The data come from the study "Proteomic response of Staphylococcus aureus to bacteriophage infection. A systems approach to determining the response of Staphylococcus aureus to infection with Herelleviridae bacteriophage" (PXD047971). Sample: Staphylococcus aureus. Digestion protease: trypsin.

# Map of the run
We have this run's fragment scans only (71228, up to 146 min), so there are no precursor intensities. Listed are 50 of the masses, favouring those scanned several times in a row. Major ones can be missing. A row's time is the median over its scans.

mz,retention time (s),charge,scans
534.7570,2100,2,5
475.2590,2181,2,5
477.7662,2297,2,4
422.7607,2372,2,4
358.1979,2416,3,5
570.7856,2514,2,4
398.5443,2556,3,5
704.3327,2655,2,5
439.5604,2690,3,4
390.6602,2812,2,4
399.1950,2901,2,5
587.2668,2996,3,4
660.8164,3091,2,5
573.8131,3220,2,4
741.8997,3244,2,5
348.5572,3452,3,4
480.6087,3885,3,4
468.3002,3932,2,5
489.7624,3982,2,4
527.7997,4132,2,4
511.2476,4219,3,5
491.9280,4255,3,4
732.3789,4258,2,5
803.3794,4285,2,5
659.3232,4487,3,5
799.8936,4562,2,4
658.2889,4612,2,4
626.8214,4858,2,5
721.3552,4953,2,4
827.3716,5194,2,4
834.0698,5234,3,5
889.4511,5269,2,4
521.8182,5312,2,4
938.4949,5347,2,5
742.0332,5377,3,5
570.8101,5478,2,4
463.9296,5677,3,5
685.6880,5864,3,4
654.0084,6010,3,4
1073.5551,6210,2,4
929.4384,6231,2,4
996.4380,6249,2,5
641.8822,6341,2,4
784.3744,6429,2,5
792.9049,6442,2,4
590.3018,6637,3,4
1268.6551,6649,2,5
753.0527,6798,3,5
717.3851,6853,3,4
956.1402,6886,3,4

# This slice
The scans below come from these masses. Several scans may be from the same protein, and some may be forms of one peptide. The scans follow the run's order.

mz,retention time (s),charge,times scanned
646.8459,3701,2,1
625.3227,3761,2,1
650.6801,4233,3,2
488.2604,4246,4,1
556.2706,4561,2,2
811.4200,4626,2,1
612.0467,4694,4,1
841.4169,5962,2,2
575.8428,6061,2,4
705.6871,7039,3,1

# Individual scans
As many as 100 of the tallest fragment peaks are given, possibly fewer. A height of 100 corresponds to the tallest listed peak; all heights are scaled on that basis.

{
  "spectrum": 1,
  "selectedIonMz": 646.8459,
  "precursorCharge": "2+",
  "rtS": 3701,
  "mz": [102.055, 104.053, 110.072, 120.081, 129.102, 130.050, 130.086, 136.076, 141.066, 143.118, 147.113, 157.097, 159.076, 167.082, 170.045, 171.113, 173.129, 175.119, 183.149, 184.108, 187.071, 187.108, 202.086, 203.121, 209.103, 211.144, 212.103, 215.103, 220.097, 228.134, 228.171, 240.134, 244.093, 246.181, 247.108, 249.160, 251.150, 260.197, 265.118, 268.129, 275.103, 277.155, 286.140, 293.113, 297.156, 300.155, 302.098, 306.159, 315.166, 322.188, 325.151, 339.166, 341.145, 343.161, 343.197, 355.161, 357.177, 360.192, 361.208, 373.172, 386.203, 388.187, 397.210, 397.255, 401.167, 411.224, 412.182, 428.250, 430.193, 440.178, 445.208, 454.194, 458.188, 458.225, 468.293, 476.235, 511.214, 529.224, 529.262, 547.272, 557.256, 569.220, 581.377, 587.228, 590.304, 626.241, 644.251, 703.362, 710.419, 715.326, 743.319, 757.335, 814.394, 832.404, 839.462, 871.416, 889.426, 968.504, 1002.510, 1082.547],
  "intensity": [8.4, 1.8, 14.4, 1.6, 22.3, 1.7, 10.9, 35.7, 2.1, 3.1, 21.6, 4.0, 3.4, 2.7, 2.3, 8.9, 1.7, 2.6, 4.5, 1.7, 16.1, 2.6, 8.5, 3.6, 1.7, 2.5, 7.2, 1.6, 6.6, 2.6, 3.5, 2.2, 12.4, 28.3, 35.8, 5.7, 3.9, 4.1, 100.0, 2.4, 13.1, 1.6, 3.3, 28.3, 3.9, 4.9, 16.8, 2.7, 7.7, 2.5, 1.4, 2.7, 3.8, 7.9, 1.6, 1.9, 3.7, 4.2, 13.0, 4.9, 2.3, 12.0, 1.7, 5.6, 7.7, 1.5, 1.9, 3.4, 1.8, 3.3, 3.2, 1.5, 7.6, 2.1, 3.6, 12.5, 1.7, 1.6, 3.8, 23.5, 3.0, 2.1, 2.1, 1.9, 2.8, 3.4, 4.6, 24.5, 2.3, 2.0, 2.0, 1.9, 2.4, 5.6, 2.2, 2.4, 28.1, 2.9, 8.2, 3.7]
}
Putative peptide: LPNEEELAHLK - 90%
Source protein: Citrate synthase (citZ, A0A380E2L7)
Explained peaks:
102.055  E immonium
110.072  H immonium
129.102  y1-H2O
130.086  y1-NH3
147.113  y1
183.149  a2
211.144  b2
260.197  y2
397.255  y3
468.293  y4
581.377  y5
590.304  y10²⁺
710.419  y6
839.462  y7
968.504  y8
1082.547  y9
Likely also present: EYLGEGVADDVK, 2+, precursor 647.81. Ions: y2 246.181, b2 293.113, y3 361.208, y4 476.235, y5 547.272, y7 703.362, y8 832.404, y9 889.426, y10 1002.510

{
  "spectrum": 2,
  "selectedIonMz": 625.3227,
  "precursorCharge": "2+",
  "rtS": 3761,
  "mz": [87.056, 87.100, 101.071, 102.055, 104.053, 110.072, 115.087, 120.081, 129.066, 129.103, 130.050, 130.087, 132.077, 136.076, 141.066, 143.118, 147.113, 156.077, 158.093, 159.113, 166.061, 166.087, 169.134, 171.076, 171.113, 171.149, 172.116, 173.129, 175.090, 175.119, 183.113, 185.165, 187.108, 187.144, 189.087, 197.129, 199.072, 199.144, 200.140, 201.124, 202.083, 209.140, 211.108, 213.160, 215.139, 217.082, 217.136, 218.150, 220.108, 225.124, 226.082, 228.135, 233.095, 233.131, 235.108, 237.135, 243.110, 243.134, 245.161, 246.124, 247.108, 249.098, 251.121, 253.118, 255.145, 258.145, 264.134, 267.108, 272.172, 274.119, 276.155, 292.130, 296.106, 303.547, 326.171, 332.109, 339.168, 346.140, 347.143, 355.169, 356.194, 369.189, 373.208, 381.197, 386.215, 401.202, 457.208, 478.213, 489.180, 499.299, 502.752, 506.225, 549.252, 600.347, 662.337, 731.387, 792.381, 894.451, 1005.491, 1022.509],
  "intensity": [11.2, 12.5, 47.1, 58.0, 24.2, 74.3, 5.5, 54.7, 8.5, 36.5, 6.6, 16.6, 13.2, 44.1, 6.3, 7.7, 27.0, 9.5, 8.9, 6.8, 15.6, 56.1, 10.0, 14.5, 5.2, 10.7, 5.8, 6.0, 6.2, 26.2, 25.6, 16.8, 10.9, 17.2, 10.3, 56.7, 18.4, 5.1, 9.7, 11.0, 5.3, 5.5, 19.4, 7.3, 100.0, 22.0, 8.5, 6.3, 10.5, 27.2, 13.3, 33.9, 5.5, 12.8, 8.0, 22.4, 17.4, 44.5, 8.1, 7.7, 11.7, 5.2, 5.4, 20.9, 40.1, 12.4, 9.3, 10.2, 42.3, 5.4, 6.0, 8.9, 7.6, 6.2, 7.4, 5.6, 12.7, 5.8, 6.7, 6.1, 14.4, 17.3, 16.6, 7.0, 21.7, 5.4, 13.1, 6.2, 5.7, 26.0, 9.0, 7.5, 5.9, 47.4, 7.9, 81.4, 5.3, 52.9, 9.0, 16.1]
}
Putative peptide: LNQYMTLNPR - 99%
Source protein: Citrate synthase (citZ, A0A380E2L7)
Explained peaks:
87.056  N immonium
101.071  Q immonium
104.053  M immonium
136.076  Y immonium
158.093  y1-NH3
175.119  y1
200.140  a2
211.108  b2-NH3
228.135  b2
255.145  y2-NH3
272.172  y2
339.168  b3-NH3
356.194  b3
369.189  y3-NH3
386.215  y3
499.299  y4
502.752  y8-H2O²⁺
600.347  y5
731.387  y6
894.451  y7
1005.491  y8-NH3
1022.509  y8

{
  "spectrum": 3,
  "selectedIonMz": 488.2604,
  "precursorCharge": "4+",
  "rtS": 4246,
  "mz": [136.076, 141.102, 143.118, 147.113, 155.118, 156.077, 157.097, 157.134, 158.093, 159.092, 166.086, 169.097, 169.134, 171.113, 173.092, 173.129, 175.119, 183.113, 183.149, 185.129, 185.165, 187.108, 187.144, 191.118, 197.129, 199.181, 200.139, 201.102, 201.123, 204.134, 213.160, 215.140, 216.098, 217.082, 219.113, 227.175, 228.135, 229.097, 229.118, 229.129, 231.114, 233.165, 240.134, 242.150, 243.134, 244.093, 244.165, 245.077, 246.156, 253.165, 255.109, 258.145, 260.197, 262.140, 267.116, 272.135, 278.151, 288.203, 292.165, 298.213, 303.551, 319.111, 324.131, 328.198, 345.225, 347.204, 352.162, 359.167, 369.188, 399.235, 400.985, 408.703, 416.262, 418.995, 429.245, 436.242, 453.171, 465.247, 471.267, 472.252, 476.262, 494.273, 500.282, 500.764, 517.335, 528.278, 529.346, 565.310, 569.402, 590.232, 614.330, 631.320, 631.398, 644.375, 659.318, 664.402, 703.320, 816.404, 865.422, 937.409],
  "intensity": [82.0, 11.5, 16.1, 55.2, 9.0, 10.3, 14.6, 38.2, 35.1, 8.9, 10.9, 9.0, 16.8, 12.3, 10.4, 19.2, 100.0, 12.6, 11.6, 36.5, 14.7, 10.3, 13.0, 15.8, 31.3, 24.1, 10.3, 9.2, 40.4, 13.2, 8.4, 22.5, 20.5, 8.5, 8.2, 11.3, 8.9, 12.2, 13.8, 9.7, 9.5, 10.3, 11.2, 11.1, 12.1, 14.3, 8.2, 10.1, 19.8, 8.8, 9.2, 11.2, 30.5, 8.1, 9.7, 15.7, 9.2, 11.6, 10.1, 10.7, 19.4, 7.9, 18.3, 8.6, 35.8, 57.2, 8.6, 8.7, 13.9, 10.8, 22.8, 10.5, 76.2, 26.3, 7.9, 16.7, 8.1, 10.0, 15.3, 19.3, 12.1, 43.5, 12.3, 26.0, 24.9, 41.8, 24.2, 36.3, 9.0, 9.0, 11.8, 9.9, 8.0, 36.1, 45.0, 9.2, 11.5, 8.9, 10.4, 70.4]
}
Putative peptide: ALILHADHELNASAFTAR - 99%
Source protein: Citrate synthase (citZ, A0A380E2L7)
Explained peaks:
157.134  a2
158.093  y1-NH3
175.119  y1
185.129  b2
229.129  y2-NH3
246.156  y2
298.213  b3
324.131  internal HAD
347.204  y3
436.242  b8²⁺
453.171  internal ADHE
476.262  y4-H2O
494.273  y4
500.764  b9²⁺
565.310  y5
614.330  b11²⁺

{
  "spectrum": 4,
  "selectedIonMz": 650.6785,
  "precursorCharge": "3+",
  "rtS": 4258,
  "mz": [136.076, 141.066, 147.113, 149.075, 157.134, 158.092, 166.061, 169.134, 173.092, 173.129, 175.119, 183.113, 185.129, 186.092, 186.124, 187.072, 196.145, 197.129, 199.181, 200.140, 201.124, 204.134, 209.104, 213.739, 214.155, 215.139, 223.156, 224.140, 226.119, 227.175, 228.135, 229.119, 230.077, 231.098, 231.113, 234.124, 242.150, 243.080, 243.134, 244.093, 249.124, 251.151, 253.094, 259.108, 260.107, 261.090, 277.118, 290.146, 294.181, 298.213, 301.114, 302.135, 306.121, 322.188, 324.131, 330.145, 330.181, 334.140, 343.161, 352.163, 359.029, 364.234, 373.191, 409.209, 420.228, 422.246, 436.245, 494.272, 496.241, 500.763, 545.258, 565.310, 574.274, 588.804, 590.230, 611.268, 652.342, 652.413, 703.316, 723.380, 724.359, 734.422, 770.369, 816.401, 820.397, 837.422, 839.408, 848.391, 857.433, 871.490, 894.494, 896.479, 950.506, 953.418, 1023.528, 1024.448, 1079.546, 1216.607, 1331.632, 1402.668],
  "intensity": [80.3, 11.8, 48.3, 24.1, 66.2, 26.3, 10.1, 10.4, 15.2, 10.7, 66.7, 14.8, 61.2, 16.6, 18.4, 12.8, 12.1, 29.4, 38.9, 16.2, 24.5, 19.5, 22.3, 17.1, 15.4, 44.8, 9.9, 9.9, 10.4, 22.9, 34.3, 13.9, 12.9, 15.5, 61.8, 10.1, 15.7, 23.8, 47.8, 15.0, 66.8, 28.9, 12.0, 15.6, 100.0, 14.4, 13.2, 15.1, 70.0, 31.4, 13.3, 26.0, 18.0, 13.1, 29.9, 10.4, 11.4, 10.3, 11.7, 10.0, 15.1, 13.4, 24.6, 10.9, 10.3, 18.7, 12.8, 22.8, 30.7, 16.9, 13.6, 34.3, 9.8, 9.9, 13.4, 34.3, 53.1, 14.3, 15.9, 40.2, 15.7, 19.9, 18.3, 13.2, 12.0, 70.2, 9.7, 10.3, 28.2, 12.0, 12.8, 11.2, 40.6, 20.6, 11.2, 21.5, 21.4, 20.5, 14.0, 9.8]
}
Same neutral mass as scan 3, at another charge and at about the same time. Shared peaks include scan 3's b2, b3, b8²⁺, b9²⁺, y1, y4 and y5.
Putative peptide: ALILHADHELNASAFTAR - 99%
Source protein: Citrate synthase (citZ, A0A380E2L7)
Explained peaks:
157.134  a2
158.092  y1-NH3
175.119  y1
185.129  b2
298.213  b3
322.188  internal LHA
324.131  internal HAD
330.181  y3-NH3
364.234  internal ILH
436.245  b8²⁺
494.272  y4
500.763  b9²⁺
565.310  y5
652.342  y6
723.380  y7
734.422  b7
770.369  y14²⁺
820.397  y8-NH3
837.422  y8
950.506  y9
1079.546  y10
1216.607  y11
1331.632  y12
1402.668  y13

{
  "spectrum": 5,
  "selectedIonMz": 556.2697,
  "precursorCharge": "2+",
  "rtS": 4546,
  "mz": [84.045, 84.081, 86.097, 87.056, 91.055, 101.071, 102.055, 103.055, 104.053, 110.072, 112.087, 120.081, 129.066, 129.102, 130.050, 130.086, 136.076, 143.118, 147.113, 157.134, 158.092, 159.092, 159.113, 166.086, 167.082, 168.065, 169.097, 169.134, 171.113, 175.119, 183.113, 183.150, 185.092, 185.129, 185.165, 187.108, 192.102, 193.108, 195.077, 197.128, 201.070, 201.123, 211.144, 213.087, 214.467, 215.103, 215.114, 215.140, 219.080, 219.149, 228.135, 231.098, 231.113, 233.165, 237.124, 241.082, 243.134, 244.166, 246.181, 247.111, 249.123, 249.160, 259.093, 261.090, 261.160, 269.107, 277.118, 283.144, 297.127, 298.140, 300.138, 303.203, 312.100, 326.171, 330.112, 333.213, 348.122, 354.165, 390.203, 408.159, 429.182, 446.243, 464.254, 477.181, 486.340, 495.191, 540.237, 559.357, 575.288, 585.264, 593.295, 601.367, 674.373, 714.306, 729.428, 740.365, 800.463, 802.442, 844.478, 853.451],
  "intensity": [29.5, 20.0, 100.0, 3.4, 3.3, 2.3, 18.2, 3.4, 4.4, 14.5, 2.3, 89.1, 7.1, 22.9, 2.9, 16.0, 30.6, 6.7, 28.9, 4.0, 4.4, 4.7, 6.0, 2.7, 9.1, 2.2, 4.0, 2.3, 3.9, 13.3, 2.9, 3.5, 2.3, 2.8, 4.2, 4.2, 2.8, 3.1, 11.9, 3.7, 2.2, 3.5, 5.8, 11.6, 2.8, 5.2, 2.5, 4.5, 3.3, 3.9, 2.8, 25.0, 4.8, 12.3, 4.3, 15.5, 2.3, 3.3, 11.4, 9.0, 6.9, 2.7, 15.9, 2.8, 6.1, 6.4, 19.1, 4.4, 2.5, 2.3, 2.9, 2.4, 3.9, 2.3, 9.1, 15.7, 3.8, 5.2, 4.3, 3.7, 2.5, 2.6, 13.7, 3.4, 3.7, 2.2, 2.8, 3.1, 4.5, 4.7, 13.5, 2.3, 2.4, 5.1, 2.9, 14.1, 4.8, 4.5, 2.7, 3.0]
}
Putative peptide: EELFEMSVK - 99%
Source protein: Citrate synthase (citZ, A0A380E2L7)
Explained peaks:
84.045  E-H2O immonium
84.081  K-NH3 immonium
86.097  L/I immonium
102.055  a1
104.053  M immonium
120.081  F immonium
129.102  y1-H2O
130.086  y1-NH3
147.113  y1
159.113  internal SV-CO
169.097  internal SV-H2O
187.108  internal SV
201.070  internal MS-H2O
215.140  internal EL-CO
219.080  internal MS
231.098  a2
233.165  internal LF-CO
241.082  b2-H2O
243.134  internal EL
246.181  y2
249.123  internal FE-CO
259.093  b2
261.090  internal EM
261.160  internal LF
277.118  internal FE
330.112  internal EMS-H2O
333.213  y3
348.122  internal EMS
354.165  b3-H2O
390.203  internal ELF
408.159  internal FEM
446.243  y4-H2O
464.254  y4
495.191  internal FEMS
575.288  y5-H2O
593.295  y5
740.365  y6
853.451  y7

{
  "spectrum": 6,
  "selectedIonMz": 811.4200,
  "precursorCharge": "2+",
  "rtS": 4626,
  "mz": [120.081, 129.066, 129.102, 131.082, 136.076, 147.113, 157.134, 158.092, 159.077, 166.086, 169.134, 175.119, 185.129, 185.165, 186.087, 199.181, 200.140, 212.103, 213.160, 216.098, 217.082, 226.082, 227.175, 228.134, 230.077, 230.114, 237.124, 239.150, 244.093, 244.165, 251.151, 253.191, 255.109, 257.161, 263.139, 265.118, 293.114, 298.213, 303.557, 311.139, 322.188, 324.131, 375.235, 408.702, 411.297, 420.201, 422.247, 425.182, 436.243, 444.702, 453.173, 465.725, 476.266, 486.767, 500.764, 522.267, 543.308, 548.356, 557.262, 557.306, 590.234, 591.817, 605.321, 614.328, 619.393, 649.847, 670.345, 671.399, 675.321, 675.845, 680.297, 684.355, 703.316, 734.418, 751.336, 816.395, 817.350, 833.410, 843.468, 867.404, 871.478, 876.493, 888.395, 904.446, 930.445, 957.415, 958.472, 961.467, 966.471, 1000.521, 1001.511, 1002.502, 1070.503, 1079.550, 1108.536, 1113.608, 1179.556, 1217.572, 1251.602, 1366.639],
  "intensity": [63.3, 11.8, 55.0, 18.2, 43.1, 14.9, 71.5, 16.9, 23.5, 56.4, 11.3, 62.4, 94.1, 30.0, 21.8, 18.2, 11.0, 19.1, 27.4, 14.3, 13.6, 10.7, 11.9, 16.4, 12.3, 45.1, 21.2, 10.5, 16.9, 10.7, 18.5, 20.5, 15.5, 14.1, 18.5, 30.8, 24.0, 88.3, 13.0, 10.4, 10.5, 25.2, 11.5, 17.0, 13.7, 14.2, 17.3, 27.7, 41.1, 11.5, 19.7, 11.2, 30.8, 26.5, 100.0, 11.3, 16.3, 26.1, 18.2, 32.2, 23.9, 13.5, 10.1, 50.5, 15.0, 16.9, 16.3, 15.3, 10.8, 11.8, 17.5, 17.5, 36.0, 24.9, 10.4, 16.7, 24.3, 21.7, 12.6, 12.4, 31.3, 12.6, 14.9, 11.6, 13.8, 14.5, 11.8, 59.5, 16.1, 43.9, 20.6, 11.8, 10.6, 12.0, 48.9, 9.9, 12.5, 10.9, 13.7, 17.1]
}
Relative to scan 3, the neutral mass is about 328.19 Da lighter. The peaks in common include that scan's b2, b3, b8²⁺, b9²⁺ and b11²⁺. Moved by the same mass: that scan's y4 to 166.086 (y1 here), y5 to 237.124 (y2 here).
Putative peptide: ALILHADHELNASAF - 99%
Source protein: Citrate synthase (citZ, A0A380E2L7)
Explained peaks:
120.081  F immonium
157.134  a2
166.086  y1
185.129  b2
212.103  internal ASA-H2O
230.114  internal ASA
237.124  y2
298.213  b3
322.188  internal LHA
324.131  internal HAD
411.297  b4
436.243  b8²⁺
453.173  internal ADHE
500.764  b9²⁺
548.356  b5
557.306  b10²⁺
605.321  b11-H2O²⁺
614.328  b11²⁺
619.393  b6
649.847  b12²⁺
684.355  b13-H2O²⁺
734.418  b7
871.478  b8
1000.521  b9
1113.608  b10

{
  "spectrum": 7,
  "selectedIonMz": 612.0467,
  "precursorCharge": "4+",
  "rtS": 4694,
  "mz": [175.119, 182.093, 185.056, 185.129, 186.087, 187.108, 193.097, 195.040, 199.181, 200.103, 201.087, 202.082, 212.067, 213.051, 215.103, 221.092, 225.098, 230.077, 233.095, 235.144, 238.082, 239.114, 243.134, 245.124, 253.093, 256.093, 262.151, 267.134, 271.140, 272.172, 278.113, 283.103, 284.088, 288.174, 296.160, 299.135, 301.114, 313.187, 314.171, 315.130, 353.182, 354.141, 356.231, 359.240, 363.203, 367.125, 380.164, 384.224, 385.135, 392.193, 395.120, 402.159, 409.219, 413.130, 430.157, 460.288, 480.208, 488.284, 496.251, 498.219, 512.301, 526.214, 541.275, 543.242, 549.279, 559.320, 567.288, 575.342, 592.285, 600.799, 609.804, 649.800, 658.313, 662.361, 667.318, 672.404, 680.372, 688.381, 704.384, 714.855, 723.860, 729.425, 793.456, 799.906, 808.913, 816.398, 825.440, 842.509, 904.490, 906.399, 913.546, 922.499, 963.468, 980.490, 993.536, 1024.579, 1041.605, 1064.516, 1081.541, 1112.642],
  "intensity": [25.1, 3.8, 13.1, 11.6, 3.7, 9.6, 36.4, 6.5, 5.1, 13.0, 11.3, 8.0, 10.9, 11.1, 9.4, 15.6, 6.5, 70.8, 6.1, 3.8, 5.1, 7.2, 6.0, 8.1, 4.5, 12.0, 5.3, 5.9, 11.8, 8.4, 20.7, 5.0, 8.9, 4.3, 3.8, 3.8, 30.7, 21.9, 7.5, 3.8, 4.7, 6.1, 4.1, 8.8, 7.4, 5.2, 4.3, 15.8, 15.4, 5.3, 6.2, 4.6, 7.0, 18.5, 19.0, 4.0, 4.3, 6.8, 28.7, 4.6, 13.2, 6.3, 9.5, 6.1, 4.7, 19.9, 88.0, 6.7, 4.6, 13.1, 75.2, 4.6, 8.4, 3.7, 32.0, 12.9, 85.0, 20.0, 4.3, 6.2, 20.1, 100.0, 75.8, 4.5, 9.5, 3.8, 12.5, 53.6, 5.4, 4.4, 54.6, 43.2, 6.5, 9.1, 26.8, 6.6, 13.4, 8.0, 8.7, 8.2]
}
Putative peptide: VYTHFEEYVTDHVHPMTALR - 50%
Source protein: Citrate synthase (citZ, A0A380E2L7), if the peptide is right
Explained peaks:
175.119  y1
235.144  a2
359.240  y3
460.288  y4
688.381  y6
825.440  y7
906.399  b7
Likely also present: DNAELIASFSR, 2+, precursor 611.81. Ions: b2 230.077, y2 262.151, b3 301.114, y3 409.219, b4 430.157, y4 496.251, b5 543.242, y5 567.288, y6 680.372, y7 793.456, y8 922.499, y9 993.536

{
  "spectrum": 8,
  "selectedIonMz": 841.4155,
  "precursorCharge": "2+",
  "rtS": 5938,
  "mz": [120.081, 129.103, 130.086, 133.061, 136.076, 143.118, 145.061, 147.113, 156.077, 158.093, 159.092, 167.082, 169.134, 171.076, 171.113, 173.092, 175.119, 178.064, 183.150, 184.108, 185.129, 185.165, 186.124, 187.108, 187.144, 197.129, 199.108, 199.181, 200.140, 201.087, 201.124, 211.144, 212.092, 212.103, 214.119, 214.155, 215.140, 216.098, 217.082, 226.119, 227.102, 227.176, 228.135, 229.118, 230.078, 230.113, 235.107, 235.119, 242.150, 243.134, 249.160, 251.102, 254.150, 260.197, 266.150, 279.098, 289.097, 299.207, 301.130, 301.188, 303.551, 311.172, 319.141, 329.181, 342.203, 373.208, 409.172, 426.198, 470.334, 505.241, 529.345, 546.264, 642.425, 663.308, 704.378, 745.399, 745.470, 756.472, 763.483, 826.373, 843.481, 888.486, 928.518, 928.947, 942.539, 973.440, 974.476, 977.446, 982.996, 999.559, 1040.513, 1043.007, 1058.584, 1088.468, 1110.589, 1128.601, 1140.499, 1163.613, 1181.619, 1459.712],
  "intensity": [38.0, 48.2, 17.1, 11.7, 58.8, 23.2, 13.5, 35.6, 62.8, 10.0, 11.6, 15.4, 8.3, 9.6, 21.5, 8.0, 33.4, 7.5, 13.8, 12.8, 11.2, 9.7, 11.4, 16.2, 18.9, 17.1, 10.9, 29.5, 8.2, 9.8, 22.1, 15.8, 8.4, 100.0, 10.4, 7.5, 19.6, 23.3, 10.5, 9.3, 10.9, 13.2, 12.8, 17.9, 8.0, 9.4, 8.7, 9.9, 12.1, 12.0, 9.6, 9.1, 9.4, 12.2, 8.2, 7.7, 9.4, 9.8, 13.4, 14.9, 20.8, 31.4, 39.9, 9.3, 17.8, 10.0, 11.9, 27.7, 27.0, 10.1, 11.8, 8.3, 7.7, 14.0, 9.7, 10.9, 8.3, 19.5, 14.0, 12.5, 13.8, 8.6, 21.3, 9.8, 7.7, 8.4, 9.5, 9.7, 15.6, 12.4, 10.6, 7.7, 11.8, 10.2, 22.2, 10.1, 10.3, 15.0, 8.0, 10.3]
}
Putative peptide: GLIPNVDFYSASVYH - 95%
Source protein: Citrate synthase (citZ, A0A380E2L7)
Explained peaks:
120.081  F immonium
136.076  Y immonium
143.118  a2
156.077  y1
171.113  b2
301.130  y2-H2O
319.141  y2
505.241  y4
663.308  y6
826.373  y7
973.440  y8
1088.468  y9

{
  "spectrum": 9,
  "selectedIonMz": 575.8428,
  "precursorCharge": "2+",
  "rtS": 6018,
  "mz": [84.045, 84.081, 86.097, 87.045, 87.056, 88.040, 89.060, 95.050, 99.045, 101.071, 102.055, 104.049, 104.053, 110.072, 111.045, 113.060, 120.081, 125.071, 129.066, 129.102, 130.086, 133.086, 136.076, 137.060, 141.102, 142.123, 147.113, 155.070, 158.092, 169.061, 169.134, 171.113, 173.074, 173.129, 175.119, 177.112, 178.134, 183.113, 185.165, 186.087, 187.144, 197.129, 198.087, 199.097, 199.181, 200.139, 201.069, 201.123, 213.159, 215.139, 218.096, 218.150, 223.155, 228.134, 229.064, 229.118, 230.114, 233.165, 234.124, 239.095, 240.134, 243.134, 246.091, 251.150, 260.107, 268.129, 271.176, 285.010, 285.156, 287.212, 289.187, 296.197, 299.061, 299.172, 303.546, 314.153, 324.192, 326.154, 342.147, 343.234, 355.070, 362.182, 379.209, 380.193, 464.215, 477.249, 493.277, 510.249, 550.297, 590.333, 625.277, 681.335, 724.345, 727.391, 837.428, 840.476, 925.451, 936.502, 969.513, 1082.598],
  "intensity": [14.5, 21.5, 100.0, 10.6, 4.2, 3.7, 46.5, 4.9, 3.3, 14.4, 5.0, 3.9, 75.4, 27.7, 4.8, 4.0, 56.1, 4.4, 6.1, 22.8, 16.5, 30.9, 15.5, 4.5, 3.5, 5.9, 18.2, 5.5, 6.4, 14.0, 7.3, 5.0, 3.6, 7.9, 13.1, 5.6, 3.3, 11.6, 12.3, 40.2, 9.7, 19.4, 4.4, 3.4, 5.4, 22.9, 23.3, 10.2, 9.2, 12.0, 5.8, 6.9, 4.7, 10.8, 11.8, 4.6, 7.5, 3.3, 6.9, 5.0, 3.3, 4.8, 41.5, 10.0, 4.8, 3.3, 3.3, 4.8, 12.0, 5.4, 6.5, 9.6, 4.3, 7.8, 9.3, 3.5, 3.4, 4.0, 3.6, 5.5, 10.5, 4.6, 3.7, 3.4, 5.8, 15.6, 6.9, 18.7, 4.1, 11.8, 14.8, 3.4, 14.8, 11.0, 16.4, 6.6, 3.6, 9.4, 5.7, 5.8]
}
Putative peptide: no confident match
A peptide near this m/z would explain some peaks: MNIGQVLELHLGMAAK, 3+, precursor 575.65. Ions: y1 147.113, y2 218.150, b2 246.091, y3 289.187, y5 477.249, y6 590.333, y7 727.391, y8 840.476, y9 969.513, y10 1082.598

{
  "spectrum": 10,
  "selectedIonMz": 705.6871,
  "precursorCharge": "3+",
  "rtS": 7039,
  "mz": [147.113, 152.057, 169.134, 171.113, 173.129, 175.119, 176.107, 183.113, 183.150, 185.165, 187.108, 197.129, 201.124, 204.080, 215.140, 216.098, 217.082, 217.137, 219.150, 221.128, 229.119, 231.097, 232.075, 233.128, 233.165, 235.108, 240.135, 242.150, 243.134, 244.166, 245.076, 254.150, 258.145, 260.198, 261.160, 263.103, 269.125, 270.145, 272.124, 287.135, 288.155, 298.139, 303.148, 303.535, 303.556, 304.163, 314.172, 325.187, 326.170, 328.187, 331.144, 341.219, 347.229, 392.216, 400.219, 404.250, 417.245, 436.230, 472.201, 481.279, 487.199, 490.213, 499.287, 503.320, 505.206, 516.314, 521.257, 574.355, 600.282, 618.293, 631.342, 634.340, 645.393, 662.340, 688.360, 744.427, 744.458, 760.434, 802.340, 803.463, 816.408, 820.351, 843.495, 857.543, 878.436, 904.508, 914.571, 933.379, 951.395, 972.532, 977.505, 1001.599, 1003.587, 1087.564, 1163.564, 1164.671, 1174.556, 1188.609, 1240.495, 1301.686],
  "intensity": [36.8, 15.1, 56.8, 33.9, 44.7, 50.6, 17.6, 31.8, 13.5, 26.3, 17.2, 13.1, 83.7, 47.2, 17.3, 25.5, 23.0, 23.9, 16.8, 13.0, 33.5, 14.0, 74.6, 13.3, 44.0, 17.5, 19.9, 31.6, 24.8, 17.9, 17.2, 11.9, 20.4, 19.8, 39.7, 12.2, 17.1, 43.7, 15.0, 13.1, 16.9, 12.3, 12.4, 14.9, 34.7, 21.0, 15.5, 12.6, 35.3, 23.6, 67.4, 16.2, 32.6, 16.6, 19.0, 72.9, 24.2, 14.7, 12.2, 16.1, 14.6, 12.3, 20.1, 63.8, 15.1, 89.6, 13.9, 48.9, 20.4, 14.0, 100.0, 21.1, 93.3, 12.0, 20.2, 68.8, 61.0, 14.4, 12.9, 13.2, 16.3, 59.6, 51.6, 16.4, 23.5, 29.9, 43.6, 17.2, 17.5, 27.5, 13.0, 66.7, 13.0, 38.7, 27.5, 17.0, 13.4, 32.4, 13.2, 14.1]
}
Putative peptide: C(+57.02)AVSSLSDMYSGIVAAVGSLK - 99%
Source protein: Citrate synthase (citZ, A0A380E2L7)
Explained peaks:
147.113  y1
204.080  a2
232.075  b2
240.135  internal AVS-H2O
242.150  internal VAA
258.145  internal AVS
260.198  y2
303.148  a3
331.144  b3
341.219  internal GIVA
347.229  y3
404.250  y4
487.199  b5-H2O
503.320  y5
505.206  b5
574.355  y6
600.282  b6-H2O
618.293  b6
645.393  y7
744.458  y8
802.340  b8-H2O
820.351  b8
857.543  y9
914.571  y10
933.379  b9-H2O
951.395  b9
1001.599  y11
1164.671  y12
1240.495  b12-H2O
Likely also present: ISSIEASQLTDEVIDVLER, 3+, precursor 706.37. Ions: y1 175.119, b2 201.124, b3 288.155, y2 304.163, y3 417.245, y4 516.314, y5 631.342, y6 744.427, b8 816.408, y7 843.495, y8 972.532, y9 1087.564, y10 1188.609

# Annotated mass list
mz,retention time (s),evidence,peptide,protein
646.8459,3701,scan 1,LPNEEELAHLK,citZ
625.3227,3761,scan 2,LNQYMTLNPR,citZ
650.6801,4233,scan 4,ALILHADHELNASAFTAR,citZ
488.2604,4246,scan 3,ALILHADHELNASAFTAR,citZ
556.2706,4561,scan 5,EELFEMSVK,citZ
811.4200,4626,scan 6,ALILHADHELNASAF,citZ
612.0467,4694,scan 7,VYTHFEEYVTDHVHPMTALR (uncertain),"citZ, if the peptide is right"
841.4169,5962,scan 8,GLIPNVDFYSASVYH,citZ
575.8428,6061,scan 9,"probably a PEG-type polymer or detergent, one of a series with steps of C2H4O",-
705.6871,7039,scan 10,C(+57.02)AVSSLSDMYSGIVAAVGSLK,citZ

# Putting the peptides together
- Scans 1, 2, 3, 4, 5, 6, 8 and 10: 7 peptides of Citrate synthase (citZ, A0A380E2L7). These scans cover residues 54-64, 67-76, 177-215, 285-293 and 303-317 of its 382 residues. Scan 7 may belong here too.